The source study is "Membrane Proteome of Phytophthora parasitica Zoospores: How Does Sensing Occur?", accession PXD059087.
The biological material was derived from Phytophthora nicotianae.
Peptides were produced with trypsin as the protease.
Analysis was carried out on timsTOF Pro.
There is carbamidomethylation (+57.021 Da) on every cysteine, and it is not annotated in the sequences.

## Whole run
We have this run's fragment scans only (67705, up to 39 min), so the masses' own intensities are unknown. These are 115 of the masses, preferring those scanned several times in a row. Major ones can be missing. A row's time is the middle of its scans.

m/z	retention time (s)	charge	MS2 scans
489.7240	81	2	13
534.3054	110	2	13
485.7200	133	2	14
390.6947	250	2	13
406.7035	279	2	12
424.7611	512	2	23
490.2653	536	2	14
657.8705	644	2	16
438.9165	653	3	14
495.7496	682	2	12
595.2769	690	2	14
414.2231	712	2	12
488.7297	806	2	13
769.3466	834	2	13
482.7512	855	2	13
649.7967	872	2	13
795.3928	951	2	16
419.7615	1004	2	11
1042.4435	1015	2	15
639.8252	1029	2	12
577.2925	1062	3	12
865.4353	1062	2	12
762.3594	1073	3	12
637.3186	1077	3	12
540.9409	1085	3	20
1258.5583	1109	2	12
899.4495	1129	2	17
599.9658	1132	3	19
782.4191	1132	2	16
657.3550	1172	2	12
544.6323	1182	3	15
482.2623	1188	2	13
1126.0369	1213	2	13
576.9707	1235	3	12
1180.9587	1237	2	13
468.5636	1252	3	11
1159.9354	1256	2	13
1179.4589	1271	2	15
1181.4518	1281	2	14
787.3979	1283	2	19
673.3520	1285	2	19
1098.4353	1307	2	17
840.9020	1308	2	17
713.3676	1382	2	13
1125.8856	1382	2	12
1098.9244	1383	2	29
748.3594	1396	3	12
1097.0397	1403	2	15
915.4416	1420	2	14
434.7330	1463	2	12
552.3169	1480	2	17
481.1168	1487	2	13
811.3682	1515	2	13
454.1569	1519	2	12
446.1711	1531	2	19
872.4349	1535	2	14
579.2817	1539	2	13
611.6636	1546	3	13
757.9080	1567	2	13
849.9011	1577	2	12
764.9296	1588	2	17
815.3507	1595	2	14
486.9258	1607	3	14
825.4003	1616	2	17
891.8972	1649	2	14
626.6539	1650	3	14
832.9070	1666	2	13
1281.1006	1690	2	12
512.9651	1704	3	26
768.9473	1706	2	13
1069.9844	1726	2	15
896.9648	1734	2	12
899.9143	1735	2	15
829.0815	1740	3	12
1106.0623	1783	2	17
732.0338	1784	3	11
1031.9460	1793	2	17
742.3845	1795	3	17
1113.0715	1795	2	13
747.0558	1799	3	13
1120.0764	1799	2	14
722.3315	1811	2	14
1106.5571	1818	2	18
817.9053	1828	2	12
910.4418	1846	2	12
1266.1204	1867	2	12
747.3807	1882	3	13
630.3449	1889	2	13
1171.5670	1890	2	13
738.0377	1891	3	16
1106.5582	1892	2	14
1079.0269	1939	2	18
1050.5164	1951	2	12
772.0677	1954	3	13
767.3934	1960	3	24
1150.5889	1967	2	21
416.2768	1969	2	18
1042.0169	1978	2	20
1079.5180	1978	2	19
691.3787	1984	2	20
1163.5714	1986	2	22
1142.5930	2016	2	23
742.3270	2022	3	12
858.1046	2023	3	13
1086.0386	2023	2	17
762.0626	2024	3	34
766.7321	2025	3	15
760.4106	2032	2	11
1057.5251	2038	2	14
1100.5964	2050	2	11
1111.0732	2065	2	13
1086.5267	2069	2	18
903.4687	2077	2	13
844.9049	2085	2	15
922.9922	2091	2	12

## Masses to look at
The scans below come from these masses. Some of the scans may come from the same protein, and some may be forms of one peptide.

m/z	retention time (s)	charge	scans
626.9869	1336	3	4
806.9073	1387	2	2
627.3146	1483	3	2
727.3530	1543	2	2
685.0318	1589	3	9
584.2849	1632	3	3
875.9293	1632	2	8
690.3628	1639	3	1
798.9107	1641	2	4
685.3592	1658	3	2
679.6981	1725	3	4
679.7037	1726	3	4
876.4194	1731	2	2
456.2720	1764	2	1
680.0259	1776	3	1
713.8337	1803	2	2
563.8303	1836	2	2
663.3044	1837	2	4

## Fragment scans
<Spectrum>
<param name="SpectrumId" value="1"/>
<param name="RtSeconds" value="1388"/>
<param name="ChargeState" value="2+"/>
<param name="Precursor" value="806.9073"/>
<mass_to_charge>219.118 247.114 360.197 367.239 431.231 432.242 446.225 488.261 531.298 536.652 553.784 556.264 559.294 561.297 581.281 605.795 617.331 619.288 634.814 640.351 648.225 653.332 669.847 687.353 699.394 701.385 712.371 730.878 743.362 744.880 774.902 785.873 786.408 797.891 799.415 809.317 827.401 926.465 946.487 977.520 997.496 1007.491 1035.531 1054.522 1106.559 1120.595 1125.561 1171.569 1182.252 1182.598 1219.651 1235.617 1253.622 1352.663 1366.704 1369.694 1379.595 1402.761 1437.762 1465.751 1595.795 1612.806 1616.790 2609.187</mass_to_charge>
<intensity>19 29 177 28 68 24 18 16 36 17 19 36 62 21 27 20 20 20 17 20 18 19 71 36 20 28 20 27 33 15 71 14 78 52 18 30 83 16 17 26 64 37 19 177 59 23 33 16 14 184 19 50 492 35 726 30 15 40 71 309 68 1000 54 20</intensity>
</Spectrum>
Sequence: M[Oxidation]VIAGAGAVDHSQLVE (99%)
Peaks accounted for: 712.371 y6+, 827.401 y7+ +D, 926.465 y8+ +V, 997.496 y9+ +A, 1054.522 y10+ +G, 1125.561 y11+ +A, 1182.598 y12+ +G, 1253.622 y13+ +A, 247.114 b2+ +M[Oxidation]V, 360.197 b3+ +I, 431.231 b4+ +A, 488.261 b5+ +G, 559.294 b6+ +A, 687.353 b8+ +GA, 786.408 b9+ +V, 1366.704 b14+, 1465.751 b15+ +V, 1235.617 y13-H2O+, 367.239 b4-CH4SO+, 219.118 a2+, 531.298 a6+, 1437.762 a15+, 797.891 precursor-H2O++, 1612.806 precursor+

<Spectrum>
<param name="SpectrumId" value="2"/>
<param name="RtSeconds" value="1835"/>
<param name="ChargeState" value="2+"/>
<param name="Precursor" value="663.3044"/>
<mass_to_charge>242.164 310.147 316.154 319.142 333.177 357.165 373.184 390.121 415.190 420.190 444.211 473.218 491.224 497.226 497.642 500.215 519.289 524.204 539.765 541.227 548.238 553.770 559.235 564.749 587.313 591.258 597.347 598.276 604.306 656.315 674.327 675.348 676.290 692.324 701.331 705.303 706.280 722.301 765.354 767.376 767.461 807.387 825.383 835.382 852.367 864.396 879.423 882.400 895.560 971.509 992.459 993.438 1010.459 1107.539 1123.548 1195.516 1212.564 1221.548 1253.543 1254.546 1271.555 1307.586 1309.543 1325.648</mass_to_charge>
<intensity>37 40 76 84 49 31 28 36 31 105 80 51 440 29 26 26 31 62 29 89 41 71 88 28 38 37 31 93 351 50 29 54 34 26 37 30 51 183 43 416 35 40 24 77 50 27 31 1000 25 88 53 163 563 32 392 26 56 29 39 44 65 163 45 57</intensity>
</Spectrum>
Sequence: SDLQDYIATHY (99%)
Peaks accounted for: 319.142 y2+ +HY, 420.190 y3+ +T, 491.224 y4+ +A, 604.306 y5+ +I, 767.376 y6+ +Y, 882.400 y7+ +D, 1010.459 y8+ +Q, 1123.548 y9+ +L, 316.154 b3+ +SDL, 444.211 b4+ +Q, 559.235 b5+ +D, 722.301 b6+ +Y, 835.382 b7+ +I, 473.218 y4-H2O+, 864.396 y7-H2O+, 992.459 y8-H2O+, 993.438 y8-NH3+, 497.226 y8-NH3++, 553.770 y9-NH3++, 1221.548 y10-NH3+, 541.227 b5-H2O+, 807.387 a7+

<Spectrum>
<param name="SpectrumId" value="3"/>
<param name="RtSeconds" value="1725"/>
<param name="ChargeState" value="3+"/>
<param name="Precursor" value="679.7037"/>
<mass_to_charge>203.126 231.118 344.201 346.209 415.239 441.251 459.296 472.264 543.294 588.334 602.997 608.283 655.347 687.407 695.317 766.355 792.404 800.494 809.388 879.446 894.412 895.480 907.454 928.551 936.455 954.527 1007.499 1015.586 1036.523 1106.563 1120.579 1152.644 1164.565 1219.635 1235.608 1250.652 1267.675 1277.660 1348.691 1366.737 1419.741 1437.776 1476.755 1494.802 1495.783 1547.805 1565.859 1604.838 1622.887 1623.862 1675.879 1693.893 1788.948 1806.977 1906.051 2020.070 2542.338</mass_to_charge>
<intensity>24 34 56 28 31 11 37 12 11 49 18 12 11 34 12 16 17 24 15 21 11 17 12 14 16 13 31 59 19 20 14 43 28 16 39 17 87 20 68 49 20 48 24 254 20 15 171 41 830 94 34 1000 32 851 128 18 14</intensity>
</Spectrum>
Sequence: MVIAGAGAVDHSQLVELAQK (99%)
Peaks accounted for: 346.209 y3+ +AQK, 459.296 y4+ +L, 588.334 y5+ +E, 687.407 y6+ +V, 800.494 y7+ +L, 928.551 y8+ +Q, 1015.586 y9+ +S, 1152.644 y10+ +H, 1267.675 y11+ +D, 1366.737 y12+ +V, 1437.776 y13+ +A, 1494.802 y14+ +G, 1565.859 y15+ +A, 1693.893 y17+ +AG, 1806.977 y18+ +I, 602.997 y18+++, 1906.051 y19+ +V, 231.118 b2+ +MV, 344.201 b3+ +I, 415.239 b4+ +A, 472.264 b5+ +G, 543.294 b6+ +A, 1250.652 y11-NH3+, 1547.805 y15-H2O+, 1604.838 y16-H2O+, 1675.879 y17-H2O+, 1788.948 y18-H2O+, 895.480 y18-NH3++, 203.126 a2+

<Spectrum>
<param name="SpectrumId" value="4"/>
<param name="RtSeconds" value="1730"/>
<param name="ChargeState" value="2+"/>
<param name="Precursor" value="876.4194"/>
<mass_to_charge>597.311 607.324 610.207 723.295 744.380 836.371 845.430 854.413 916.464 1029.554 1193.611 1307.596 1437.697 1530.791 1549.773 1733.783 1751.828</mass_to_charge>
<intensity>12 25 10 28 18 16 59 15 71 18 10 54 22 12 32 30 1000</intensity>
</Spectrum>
Sequence: SDLQ[Deamidated]DYIATHYTAPR (50%)
Peaks accounted for: 607.324 y5+, 744.380 y6+ +H, 845.430 y7+ +T, 916.464 y8+ +A, 1029.554 y9+ +I, 1549.773 y13+, 836.371 b7+, 1751.828 precursor+

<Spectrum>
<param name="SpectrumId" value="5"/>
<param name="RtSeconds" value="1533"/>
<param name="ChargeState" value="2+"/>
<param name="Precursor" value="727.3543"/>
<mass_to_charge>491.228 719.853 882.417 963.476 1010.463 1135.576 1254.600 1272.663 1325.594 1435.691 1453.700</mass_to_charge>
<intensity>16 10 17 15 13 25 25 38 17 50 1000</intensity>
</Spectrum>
Compared with scan 2, this peptide measures about 128.10 Da heavier. Recurring here: scan 2's y4+, y7+ and y8+. Moved by the same mass: that scan's b7+ to 963.476 (b8+ here).
Sequence: KSDLQDYIATHY (90%)
Peaks accounted for: 491.228 y4+, 882.417 y7+ +DYI, 1010.463 y8+ +Q, 1325.594 y11+ +SDL, 963.476 b8+, 1135.576 b10+ +AT, 1254.600 b11-H2O+, 1453.700 precursor+

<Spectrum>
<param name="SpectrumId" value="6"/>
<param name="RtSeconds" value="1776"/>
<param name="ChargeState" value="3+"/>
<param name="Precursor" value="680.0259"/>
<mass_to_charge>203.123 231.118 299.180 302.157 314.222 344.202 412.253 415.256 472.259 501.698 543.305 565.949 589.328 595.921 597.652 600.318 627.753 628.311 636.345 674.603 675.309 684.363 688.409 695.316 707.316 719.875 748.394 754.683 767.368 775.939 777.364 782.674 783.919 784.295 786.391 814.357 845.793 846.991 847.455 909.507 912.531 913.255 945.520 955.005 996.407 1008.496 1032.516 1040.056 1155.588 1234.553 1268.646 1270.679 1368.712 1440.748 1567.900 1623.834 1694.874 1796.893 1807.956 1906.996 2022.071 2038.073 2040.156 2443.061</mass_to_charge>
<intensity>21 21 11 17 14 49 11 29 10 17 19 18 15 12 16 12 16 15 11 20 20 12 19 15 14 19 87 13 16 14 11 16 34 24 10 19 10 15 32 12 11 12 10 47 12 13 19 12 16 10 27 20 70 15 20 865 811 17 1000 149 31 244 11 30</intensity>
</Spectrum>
Compared with scan 3, the neutral mass is about 0.97 Da heavier. Shared peaks include that scan's b2+, b3+, b5+ and b6+. Shifted by that mass: scan 3's y11+ to 1268.646, y17+ to 1694.874, y18+ to 1807.956, y19+ to 1906.996.
Sequence: MVIAGAGAVDHSQLVELAQ[Deamidated]K (80%) / MVIAGAGAVDHSQ[Deamidated]LVELAQK (10%)
Too few site-determining ions to place the modification firmly.
Peaks accounted for (top candidate): 589.328 y5+, 1268.646 y11+, 684.363 y12++ +V, 719.875 y13++ +A, 748.394 y14++ +G, 783.919 y15++ +A, 1623.834 y16+ +G, 1694.874 y17+ +A, 1807.956 y18+ +I, 1906.996 y19+ +V, 636.345 y19+++, 231.118 b2+ +MV, 344.202 b3+ +I, 472.259 b5+ +AG, 543.305 b6+ +A, 600.318 b7+ +G, 945.520 y19-NH3++, 203.123 a2+, 2038.073 precursor+

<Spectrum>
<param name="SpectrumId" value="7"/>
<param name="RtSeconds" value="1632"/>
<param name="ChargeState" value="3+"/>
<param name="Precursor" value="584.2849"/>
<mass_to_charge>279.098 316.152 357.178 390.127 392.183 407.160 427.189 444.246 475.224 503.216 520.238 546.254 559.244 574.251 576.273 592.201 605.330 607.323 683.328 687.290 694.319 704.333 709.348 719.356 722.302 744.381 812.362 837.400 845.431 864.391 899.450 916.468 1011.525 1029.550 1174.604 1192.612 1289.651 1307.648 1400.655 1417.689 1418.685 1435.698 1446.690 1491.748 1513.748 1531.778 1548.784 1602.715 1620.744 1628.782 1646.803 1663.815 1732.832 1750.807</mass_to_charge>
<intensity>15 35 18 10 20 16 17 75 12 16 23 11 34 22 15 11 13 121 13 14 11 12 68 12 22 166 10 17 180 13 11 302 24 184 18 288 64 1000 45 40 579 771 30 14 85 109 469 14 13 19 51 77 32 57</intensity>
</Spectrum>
Relative to scan 2, the neutral mass is about 425.24 Da heavier. Shared peaks include that scan's b3+, b5+ and b6+. Shifted by that mass: scan 2's y2+ to 744.381 (y6+ here), y3+ to 845.431 (y7+ here), y4+ to 916.468 (y8+ here), y5+ to 1029.550 (y9+ here), y6+ to 1192.612 (y10+ here).
Sequence: SDLQDYIATHYTAPR (99%)
Peaks accounted for: 607.323 y5+, 744.381 y6+ +H, 845.431 y7+ +T, 916.468 y8+ +A, 1029.550 y9+ +I, 1192.612 y10+ +Y, 1307.648 y11+ +D, 1435.698 y12+ +Q, 1548.784 y13+ +L, 1663.815 y14+ +D, 316.152 b3+ +SDL, 559.244 b5+ +QD, 722.302 b6+ +Y, 899.450 y8-NH3+, 1174.604 y10-H2O+, 1417.689 y12-H2O+, 1418.685 y12-NH3+, 709.348 y12-H2O++, 1646.803 y14-NH3+, 427.189 b4-NH3+, 279.098 int DY, 357.178 int DLQ, 392.183 int DYI, 407.160 int QDY

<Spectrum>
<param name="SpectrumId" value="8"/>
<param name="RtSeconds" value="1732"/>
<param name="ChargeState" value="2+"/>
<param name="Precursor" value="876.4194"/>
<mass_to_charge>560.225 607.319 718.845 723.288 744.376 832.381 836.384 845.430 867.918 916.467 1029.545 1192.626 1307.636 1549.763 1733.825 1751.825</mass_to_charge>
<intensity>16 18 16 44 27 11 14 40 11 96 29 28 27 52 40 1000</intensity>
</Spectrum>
Compared with scan 7, this peptide measures about 0.99 Da heavier. The peaks in common include that scan's y5+, y6+, y7+, y8+, y9+, y10+ and y11+. Shifted by that mass: that scan's b5+ to 560.225, b6+ to 723.288, y13+ to 1549.763.
Sequence: SDLQ[Deamidated]DYIATHYTAPR (99%)
Peaks accounted for: 607.319 y5+, 744.376 y6+ +H, 845.430 y7+ +T, 916.467 y8+ +A, 1029.545 y9+ +I, 1192.626 y10+ +Y, 1307.636 y11+ +D, 718.845 y12++ +Q[Deamidated], 1549.763 y13+ +L, 560.225 b5+, 723.288 b6+ +Y, 867.918 precursor-NH3++, 1751.825 precursor+

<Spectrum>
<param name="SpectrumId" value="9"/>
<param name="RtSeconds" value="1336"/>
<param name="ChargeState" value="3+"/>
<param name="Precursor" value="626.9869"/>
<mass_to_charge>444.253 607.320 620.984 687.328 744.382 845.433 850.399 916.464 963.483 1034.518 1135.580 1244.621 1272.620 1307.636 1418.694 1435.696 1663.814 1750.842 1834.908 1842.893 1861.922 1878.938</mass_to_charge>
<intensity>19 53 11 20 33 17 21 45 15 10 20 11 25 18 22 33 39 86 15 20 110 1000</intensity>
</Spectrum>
Against scan 7, the neutral mass is about 128.11 Da heavier. Recurring here: that scan's y5+, y6+, y7+, y8+, y11+ and y14+. Shifted by that mass: scan 7's b3+ to 444.253 (b4+ here), b6+ to 850.399 (b7+ here).
Sequence: KSDLQDYIATHYTAPR (99%)
Peaks accounted for: 607.320 y5+, 744.382 y6+ +H, 845.433 y7+ +T, 916.464 y8+ +A, 1307.636 y11+ +DYI, 1663.814 y14+ +DLQ, 1750.842 y15+ +S, 444.253 b4+, 687.328 b6+ +QD, 850.399 b7+ +Y, 963.483 b8+ +I, 1034.518 b9+ +A, 1135.580 b10+ +T, 1272.620 b11+ +H, 1435.696 b12+ +Y, 1418.694 y12-NH3+, 620.984 precursor-H2O+++, 1878.938 precursor+

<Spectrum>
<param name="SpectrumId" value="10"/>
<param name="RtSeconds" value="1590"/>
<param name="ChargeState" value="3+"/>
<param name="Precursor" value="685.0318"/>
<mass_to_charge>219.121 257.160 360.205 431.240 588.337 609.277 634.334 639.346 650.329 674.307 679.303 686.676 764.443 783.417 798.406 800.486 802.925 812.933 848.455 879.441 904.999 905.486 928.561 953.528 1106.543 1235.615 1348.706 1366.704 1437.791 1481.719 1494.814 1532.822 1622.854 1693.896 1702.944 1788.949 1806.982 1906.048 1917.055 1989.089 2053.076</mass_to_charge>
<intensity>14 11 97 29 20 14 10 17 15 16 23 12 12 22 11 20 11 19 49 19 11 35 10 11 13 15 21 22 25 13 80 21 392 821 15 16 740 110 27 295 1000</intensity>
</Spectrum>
Compared with scan 3, the neutral mass is about 15.98 Da heavier. Shared peaks include that scan's y5+, y7+, y8+, y13+, y14+, y17+, y18+ and y19+.
Sequence: M[Oxidation]VIAGAGAVDHSQLVELAQK (99%)
Peaks accounted for: 588.337 y5+, 800.486 y7+ +LV, 928.561 y8+ +Q, 634.334 y11++ +DHS, 1437.791 y13+ +AV, 1494.814 y14+ +G, 783.417 y15++ +A, 1622.854 y16+ +G, 1693.896 y17+ +A, 1806.982 y18+ +I, 1906.048 y19+ +V, 953.528 y19++, 431.240 b4+, 1366.704 b14+, 257.160 y2-H2O+, 1348.706 y12-H2O+, 802.925 y16-H2O++, 1788.949 y18-H2O+, 219.121 a2+, 2053.076 precursor+

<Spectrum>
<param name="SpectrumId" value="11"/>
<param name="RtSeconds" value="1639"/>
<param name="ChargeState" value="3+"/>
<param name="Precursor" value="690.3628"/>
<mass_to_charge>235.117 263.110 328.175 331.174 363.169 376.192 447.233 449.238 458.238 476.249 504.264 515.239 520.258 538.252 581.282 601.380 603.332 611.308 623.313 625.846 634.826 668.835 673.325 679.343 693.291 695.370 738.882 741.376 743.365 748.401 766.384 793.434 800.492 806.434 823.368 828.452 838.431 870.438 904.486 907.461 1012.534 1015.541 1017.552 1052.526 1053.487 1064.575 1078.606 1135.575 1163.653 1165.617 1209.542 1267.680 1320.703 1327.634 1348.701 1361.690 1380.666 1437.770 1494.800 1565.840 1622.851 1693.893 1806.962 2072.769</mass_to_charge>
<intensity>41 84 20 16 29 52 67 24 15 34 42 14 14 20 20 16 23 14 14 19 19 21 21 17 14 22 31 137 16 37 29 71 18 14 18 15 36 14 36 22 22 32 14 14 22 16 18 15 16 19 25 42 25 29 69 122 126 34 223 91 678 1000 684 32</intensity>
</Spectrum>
Sequence: M[Dioxidation]VIAGAGAVDHSQLVELAQK (40%)
Peaks accounted for: 800.492 y7+, 1267.680 y11+, 1437.770 y13+ +AV, 1494.800 y14+ +G, 1565.840 y15+ +A, 1622.851 y16+ +G, 1693.893 y17+ +A, 1806.962 y18+ +I, 263.110 b2+ +M[Dioxidation]V, 376.192 b3+ +I, 447.233 b4+ +A, 741.376 b15++, 1348.701 y12-H2O+, 738.882 y14-H2O++, 838.431 y17-H2O++, 235.117 a2+

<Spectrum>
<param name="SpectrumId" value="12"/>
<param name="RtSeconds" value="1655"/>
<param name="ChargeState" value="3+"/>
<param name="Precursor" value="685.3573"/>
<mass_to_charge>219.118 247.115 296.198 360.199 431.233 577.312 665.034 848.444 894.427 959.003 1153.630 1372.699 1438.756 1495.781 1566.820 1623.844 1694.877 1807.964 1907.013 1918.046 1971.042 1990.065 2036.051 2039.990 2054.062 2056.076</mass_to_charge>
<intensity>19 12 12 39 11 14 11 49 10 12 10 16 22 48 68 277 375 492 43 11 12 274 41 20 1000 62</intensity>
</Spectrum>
Sequence: M[Oxidation]VIAGAGAVDHSQ[Deamidated]LVELAQK (40%) / M[Oxidation]VIAGAGAVDHSQLVELAQ[Deamidated]K (40%)
Too few site-determining ions to place the modification firmly.
Peaks accounted for (top candidate): 1153.630 y10+, 577.312 y10++, 1438.756 y13+ +AVD, 1495.781 y14+ +G, 1566.820 y15+ +A, 1623.844 y16+ +G, 1694.877 y17+ +A, 1807.964 y18+ +I, 1907.013 y19+ +V, 247.115 b2+ +M[Oxidation]V, 360.199 b3+ +I, 431.233 b4+ +A, 296.198 b3-CH4SO+, 219.118 a2+, 2054.062 precursor+

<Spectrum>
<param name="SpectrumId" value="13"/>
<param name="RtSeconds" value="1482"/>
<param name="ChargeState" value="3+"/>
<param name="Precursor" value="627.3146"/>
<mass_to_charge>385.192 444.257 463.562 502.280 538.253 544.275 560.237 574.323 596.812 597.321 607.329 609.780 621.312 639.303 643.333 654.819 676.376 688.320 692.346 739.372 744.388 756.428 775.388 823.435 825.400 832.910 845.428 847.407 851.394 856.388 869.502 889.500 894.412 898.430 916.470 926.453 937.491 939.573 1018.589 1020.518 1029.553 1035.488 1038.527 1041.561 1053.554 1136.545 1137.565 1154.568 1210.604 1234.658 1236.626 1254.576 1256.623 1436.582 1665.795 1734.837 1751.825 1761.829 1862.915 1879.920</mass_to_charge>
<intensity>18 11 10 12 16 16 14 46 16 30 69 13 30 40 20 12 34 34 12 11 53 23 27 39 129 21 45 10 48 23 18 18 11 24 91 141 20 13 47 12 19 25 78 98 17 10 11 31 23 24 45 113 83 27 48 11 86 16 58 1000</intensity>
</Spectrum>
Compared with scan 9, the neutral mass is about 0.98 Da heavier. Shared peaks include scan 9's y5+, y6+, y7+ and y8+. Shifted by that mass: scan 9's b6+ to 688.320, b7+ to 851.394, b9+ to 1035.488, b10+ to 1136.545, y15+ to 1751.825.
Sequence: KSDLQ[Deamidated]DYIATHYTAPR (75%)
Peaks accounted for: 444.257 y4+, 607.329 y5+ +Y, 744.388 y6+ +H, 845.428 y7+ +T, 916.470 y8+ +A, 1029.553 y9+ +I, 596.812 y10++ +Y, 775.388 y13++ +LQ[Deamidated]D, 832.910 y14++ +D, 1751.825 y15+ +S, 688.320 b6+, 851.394 b7+ +Y, 1035.488 b9+ +IA, 1136.545 b10+ +T, 1734.837 y15-NH3+, 621.312 precursor-H2O+++, 1879.920 precursor+

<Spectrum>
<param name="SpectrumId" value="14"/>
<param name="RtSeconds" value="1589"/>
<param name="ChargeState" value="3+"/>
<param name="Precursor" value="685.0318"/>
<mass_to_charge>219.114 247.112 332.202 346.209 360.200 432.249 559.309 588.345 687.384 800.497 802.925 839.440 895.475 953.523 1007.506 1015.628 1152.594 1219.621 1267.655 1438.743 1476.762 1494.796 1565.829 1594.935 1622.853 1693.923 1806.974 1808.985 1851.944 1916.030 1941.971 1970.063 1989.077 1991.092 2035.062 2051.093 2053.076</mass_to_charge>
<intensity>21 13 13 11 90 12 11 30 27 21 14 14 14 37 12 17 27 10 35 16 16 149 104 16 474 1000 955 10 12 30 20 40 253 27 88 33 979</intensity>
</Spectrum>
The same precursor as scan 10 and at about the same time. The peaks in common include that scan's y7+, y14+, y16+, y18+ and y19++.
Sequence: M[Oxidation]VIAGAGAVDHSQLVELAQK (99%)
Peaks accounted for: 346.209 y3+ +AQK, 800.497 y7+, 1267.655 y11+, 1494.796 y14+ +GAV, 1565.829 y15+ +A, 1622.853 y16+ +G, 1806.974 y18+ +IA, 953.523 y19++ +V, 247.112 b2+ +M[Oxidation]V, 360.200 b3+ +I, 802.925 y16-H2O++, 895.475 y18-NH3++, 219.114 a2+, 332.202 a3+, 2053.076 precursor+

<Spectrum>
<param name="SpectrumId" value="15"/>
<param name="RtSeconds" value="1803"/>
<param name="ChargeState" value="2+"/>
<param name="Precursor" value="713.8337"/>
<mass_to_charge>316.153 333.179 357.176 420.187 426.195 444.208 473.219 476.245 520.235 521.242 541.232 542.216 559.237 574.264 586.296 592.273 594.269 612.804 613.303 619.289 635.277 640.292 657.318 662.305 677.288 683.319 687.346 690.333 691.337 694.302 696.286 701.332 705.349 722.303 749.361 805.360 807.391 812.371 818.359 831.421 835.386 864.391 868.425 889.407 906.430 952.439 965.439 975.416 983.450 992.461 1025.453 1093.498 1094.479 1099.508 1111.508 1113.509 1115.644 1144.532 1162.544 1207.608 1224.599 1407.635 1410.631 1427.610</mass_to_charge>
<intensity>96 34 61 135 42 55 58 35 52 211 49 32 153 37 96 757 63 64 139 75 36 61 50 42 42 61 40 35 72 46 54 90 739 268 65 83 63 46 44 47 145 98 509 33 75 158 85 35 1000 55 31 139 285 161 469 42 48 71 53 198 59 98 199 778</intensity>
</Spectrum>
Compared with scan 2, the neutral mass is about 101.06 Da heavier. The peaks in common include scan 2's b3+, b4+, b5+, b6+ and b7+. Moved by the same mass: scan 2's y3+ to 521.242 (y4+ here), y4+ to 592.273 (y5+ here), y5+ to 705.349 (y6+ here), y6+ to 868.425 (y7+ here), y7+ to 983.450 (y8+ here).
Sequence: SDLQDYIATHYT (99%)
Peaks accounted for: 420.187 y3+ +HYT, 521.242 y4+ +T, 592.273 y5+ +A, 705.349 y6+ +I, 868.425 y7+ +Y, 983.450 y8+ +D, 1111.508 y9+ +Q, 1224.599 y10+ +L, 612.804 y10++, 316.153 b3+ +SDL, 444.208 b4+ +Q, 559.237 b5+ +D, 722.303 b6+ +Y, 835.386 b7+ +I, 906.430 b8+ +A, 1144.532 b10+ +TH, 574.264 y5-H2O+, 687.346 y6-H2O+, 965.439 y8-H2O+, 1093.498 y9-H2O+, 1094.479 y9-NH3+, 426.195 b4-H2O+, 541.232 b5-H2O+, 542.216 b5-NH3+, 818.359 b7-NH3+, 889.407 b8-NH3+, 694.302 a6+, 807.391 a7+, 357.176 int DLQ, 473.219 int ATHY

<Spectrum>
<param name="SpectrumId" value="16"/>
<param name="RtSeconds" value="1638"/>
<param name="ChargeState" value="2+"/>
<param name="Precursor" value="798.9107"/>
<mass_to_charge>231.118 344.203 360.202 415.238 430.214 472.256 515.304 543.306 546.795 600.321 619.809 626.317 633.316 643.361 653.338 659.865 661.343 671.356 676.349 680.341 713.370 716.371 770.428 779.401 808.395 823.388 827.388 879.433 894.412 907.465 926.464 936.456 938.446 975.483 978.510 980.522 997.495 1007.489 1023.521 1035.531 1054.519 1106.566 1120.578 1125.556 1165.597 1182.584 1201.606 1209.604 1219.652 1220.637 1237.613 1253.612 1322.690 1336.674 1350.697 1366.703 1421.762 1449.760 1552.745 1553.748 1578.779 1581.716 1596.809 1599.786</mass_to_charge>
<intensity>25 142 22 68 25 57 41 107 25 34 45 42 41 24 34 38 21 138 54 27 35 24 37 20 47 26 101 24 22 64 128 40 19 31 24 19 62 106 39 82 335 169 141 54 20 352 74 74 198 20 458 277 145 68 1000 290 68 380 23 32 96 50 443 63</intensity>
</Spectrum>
Compared with scan 1, this peptide measures about 15.99 Da lighter. Shared peaks include scan 1's y7+, y8+, y9+, y10+, y11+, y12+ and y13+. Moved by the same mass: that scan's b2+ to 231.118, b3+ to 344.203, b4+ to 415.238, b5+ to 472.256, b6+ to 543.306.
Sequence: MVIAGAGAVDHSQLVE (99%)
Peaks accounted for: 827.388 y7+, 926.464 y8+ +V, 997.495 y9+ +A, 1054.519 y10+ +G, 1125.556 y11+ +A, 1182.584 y12+ +G, 1253.612 y13+ +A, 1366.703 y14+ +I, 231.118 b2+ +MV, 344.203 b3+ +I, 415.238 b4+ +A, 472.256 b5+ +G, 543.306 b6+ +A, 600.321 b7+ +G, 671.356 b8+ +A, 770.428 b9+ +V, 1237.613 b13+, 1350.697 b14+ +L, 1449.760 b15+ +V, 653.338 b8-H2O+, 716.371 b15-H2O++, 515.304 a6+, 643.361 a8+, 1209.604 a13+, 1322.690 a14+, 1421.762 a15+, 1596.809 precursor+

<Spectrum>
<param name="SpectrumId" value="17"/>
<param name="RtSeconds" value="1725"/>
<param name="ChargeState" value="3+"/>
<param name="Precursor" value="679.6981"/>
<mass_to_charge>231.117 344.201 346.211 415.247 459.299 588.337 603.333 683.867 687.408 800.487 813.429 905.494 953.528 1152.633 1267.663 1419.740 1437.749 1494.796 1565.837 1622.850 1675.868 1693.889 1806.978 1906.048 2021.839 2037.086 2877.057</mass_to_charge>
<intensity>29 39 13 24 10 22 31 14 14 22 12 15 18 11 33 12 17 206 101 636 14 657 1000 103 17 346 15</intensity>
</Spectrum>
Same precursor as scan 3 and at about the same time. Shared peaks include that scan's y7+, y10+, y11+, y14+, y15+, y17+, y18+ and y19+.
Sequence: MVIAGAGAVDHSQLVELAQK (99%)
Peaks accounted for: 346.211 y3+ +AQK, 459.299 y4+ +L, 588.337 y5+ +E, 687.408 y6+ +V, 800.487 y7+ +L, 1152.633 y10+ +HSQ, 1267.663 y11+ +D, 683.867 y12++ +V, 1494.796 y14+ +GA, 1565.837 y15+ +A, 1622.850 y16+ +G, 1693.889 y17+ +A, 1806.978 y18+ +I, 1906.048 y19+ +V, 953.528 y19++, 231.117 b2+ +MV, 344.201 b3+ +I, 1419.740 y13-H2O+, 1675.868 y17-H2O+, 2037.086 precursor+

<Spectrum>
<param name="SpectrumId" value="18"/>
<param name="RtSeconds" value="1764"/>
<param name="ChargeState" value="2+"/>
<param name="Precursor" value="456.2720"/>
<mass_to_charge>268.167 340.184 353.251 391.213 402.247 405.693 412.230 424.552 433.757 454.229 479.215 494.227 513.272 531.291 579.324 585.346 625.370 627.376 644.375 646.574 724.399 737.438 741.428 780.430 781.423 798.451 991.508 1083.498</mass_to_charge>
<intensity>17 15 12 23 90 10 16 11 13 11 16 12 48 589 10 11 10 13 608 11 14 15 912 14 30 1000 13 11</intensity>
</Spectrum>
Sequence: LGPIENIR (99%)
Peaks accounted for: 402.247 y3+ +NIR, 531.291 y4+ +E, 644.375 y5+ +I, 741.428 y6+ +P, 798.451 y7+ +G, 268.167 b3+ +LGP, 724.399 y6-NH3+, 781.423 y7-NH3+, 391.213 y7-NH3++, 454.229 int PIEN

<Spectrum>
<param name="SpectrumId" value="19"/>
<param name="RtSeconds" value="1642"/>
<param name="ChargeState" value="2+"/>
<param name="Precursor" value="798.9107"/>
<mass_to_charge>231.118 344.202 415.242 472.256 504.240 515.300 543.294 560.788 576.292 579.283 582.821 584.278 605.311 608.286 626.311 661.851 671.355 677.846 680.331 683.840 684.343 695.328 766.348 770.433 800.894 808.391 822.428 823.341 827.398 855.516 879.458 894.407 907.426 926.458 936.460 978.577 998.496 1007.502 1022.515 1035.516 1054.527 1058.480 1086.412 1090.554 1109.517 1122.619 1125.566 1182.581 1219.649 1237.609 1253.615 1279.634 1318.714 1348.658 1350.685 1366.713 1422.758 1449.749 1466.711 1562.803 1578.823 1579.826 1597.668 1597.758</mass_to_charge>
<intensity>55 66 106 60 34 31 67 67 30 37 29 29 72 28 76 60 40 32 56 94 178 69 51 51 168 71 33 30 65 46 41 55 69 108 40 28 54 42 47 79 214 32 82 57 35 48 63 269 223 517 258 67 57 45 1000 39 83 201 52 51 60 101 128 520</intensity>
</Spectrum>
Same precursor as scan 16 and at about the same time. Shared peaks include scan 16's b15+, y7+, y8+, y10+, y11+, y12+, y13+ and y14+.
Sequence: MVIAGAGAVDHSQLVE (99%)
Peaks accounted for: 827.398 y7+, 926.458 y8+ +V, 1054.527 y10+ +GA, 1125.566 y11+ +A, 1182.581 y12+ +G, 1253.615 y13+ +A, 1366.713 y14+ +I, 683.840 y14++, 231.118 b2+ +MV, 344.202 b3+ +I, 415.242 b4+ +A, 472.256 b5+ +G, 543.294 b6+ +A, 671.355 b8+ +GA, 770.433 b9+ +V, 1022.515 b11+ +DH, 1237.609 b13+ +SQ, 1350.685 b14+ +L, 1449.749 b15+ +V, 695.328 y6-NH3+, 515.300 a6+

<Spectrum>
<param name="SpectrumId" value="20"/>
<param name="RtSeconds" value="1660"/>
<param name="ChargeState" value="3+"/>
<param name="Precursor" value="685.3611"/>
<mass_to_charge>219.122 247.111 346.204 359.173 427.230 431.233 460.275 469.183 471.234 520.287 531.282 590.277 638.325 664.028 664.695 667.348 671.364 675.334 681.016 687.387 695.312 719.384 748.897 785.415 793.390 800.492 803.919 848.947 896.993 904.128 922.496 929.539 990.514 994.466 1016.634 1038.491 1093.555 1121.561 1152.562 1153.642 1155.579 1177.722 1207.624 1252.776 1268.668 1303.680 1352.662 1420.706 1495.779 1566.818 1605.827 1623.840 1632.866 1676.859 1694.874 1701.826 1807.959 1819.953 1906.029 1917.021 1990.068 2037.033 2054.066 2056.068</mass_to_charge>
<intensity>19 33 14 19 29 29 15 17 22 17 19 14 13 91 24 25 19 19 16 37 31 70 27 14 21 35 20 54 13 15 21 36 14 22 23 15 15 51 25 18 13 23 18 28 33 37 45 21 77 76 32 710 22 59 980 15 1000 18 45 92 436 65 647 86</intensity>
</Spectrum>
Against scan 10, this peptide measures about 0.99 Da heavier. Shared peaks include scan 10's b4+ and y7+. Shifted by that mass: that scan's y8+ to 929.539, y14+ to 1495.779, y16+ to 1623.840, y17+ to 1694.874, y18+ to 1807.959.
Sequence: M[Oxidation]VIAGAGAVDHSQ[Deamidated]LVELAQK (70%) / M[Oxidation]VIAGAGAVDHSQLVELAQ[Deamidated]K (25%)
Too few site-determining ions to place the modification firmly.
Peaks accounted for (top candidate): 346.204 y3+ +AQK, 800.492 y7+, 929.539 y8+ +Q[Deamidated], 1153.642 y10+ +HS, 1268.668 y11+ +D, 1495.779 y14+ +GAV, 1566.818 y15+ +A, 1623.840 y16+ +G, 1694.874 y17+ +A, 1807.959 y18+ +I, 247.111 b2+ +M[Oxidation]V, 431.233 b4+ +IA, 1038.491 b11+, 1605.827 y16-H2O+, 803.919 y16-NH3++, 1676.859 y17-H2O+, 675.334 b14-H2O++, 664.028 precursor-CH4SO+++, 2054.066 precursor+

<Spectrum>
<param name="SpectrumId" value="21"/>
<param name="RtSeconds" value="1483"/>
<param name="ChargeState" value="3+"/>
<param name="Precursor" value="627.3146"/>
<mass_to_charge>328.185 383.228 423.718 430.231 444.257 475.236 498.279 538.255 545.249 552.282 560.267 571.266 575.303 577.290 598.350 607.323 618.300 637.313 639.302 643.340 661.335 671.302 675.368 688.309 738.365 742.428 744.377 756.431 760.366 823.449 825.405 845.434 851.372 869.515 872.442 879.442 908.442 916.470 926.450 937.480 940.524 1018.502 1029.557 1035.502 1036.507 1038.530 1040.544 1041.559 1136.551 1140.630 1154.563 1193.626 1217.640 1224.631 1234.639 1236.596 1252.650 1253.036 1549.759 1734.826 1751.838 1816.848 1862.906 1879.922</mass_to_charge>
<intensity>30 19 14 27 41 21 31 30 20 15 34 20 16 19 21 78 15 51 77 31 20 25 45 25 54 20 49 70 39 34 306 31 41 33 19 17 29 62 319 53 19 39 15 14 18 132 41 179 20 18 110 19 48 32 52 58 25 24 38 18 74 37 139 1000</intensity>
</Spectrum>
Against scan 9, this peptide measures about 0.98 Da heavier. Shared peaks include scan 9's y5+, y6+, y7+ and y8+. Moved by the same mass: that scan's b6+ to 688.309, b7+ to 851.372, b9+ to 1035.502, b10+ to 1136.551, y15+ to 1751.838.
Sequence: KSDLQ[Deamidated]DYIATHYTAPR (90%)
Peaks accounted for: 444.257 y4+, 607.323 y5+ +Y, 744.377 y6+ +H, 845.434 y7+ +T, 916.470 y8+ +A, 1029.557 y9+ +I, 1549.759 y13+, 1751.838 y15+ +SD, 688.309 b6+, 851.372 b7+ +Y, 1035.502 b9+ +IA, 1136.551 b10+ +T, 637.313 b11++ +H, 1734.826 y15-NH3+, 560.267 b10-NH3++, 760.366 b13-H2O++, 1879.922 precursor+, 1036.507 b9+ 13C

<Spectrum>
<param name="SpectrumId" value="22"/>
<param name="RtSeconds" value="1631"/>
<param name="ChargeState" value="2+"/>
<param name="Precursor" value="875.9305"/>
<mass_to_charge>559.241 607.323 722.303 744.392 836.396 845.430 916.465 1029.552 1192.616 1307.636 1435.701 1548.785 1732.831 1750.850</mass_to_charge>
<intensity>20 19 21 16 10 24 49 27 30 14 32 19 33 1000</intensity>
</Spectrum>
Same neutral mass as scan 7, at another charge and at about the same time. Shared peaks include that scan's y5+, y7+, y8+, y9+, y10+, y11+, y12+ and y13+.
Sequence: SDLQDYIATHYTAPR (99%)
Peaks accounted for: 607.323 y5+, 845.430 y7+ +TH, 916.465 y8+ +A, 1029.552 y9+ +I, 1192.616 y10+ +Y, 1307.636 y11+ +D, 1435.701 y12+ +Q, 1548.785 y13+ +L, 559.241 b5+, 722.303 b6+ +Y, 1750.850 precursor+

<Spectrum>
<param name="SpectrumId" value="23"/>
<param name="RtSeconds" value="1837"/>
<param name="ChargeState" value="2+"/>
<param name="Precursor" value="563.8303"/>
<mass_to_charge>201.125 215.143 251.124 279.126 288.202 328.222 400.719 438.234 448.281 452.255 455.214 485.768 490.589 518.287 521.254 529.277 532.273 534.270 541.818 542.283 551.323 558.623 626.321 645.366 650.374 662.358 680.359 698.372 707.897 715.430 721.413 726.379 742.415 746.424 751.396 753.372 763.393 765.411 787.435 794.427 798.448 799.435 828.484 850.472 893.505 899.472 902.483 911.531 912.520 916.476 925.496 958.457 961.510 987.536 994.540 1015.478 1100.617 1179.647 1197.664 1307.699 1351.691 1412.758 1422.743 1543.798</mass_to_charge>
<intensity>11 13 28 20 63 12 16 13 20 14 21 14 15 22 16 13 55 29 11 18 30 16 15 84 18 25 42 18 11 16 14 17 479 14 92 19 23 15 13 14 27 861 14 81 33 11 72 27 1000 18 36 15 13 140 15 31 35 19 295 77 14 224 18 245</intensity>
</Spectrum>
Sequence: TILGPIEN[Deamidated]IR (98%)
Peaks accounted for: 288.202 y2+ +IR, 532.273 y4+ +EN[Deamidated], 645.366 y5+ +I, 742.415 y6+ +P, 799.435 y7+ +G, 912.520 y8+ +L, 215.143 b2+ +TI, 328.222 b3+ +L, 455.214 int PIEN[Deamidated]

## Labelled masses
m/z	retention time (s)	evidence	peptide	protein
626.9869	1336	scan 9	KSDLQDYIATHYTAPR	mitochondrial processing peptidase (W2LCI8)
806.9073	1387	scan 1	M[Oxidation]VIAGAGAVDHSQLVE	mitochondrial processing peptidase (W2LCI8)
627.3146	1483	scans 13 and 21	KSDLQ[Deamidated]DYIATHYTAPR	mitochondrial processing peptidase (W2LCI8)
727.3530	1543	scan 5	KSDLQDYIATHY	mitochondrial processing peptidase (W2LCI8)
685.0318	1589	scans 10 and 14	M[Oxidation]VIAGAGAVDHSQLVELAQK	mitochondrial processing peptidase (W2LCI8)
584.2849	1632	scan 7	SDLQDYIATHYTAPR	mitochondrial processing peptidase (W2LCI8)
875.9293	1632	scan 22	SDLQDYIATHYTAPR	mitochondrial processing peptidase (W2LCI8)
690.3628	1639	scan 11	M[Dioxidation]VIAGAGAVDHSQLVELAQK (only a guess)	mitochondrial processing peptidase (W2LCI8), if the peptide is right
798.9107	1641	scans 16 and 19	MVIAGAGAVDHSQLVE	mitochondrial processing peptidase (W2LCI8)
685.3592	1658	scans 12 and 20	M[Oxidation]VIAGAGAVDHSQ[Deamidated]LVELAQK (site uncertain)	mitochondrial processing peptidase (W2LCI8)
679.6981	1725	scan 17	MVIAGAGAVDHSQLVELAQK	mitochondrial processing peptidase (W2LCI8)
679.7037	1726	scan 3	MVIAGAGAVDHSQLVELAQK	mitochondrial processing peptidase (W2LCI8)
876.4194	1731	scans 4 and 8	SDLQ[Deamidated]DYIATHYTAPR	mitochondrial processing peptidase (W2LCI8)
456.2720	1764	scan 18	LGPIENIR	mitochondrial processing peptidase (W2LCI8)
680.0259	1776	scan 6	MVIAGAGAVDHSQLVELAQ[Deamidated]K (site uncertain)	mitochondrial processing peptidase (W2LCI8)
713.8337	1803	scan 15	SDLQDYIATHYT	mitochondrial processing peptidase (W2LCI8)
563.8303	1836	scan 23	TILGPIEN[Deamidated]IR	mitochondrial processing peptidase (W2LCI8)
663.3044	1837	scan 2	SDLQDYIATHY	mitochondrial processing peptidase (W2LCI8)

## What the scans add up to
- Scans 1, 2, 3, 5, 6, 7, 8, 9, 10, 12, 14, 15, 16, 17, 18, 19, 20, 21, 22 and 23: 9 peptides of mitochondrial processing peptidase (AM587_10010230, W2LCI8). These scans cover residues 188-197 and 201-236 of its 466 residues. Scans 4, 11 and 13 may belong here too.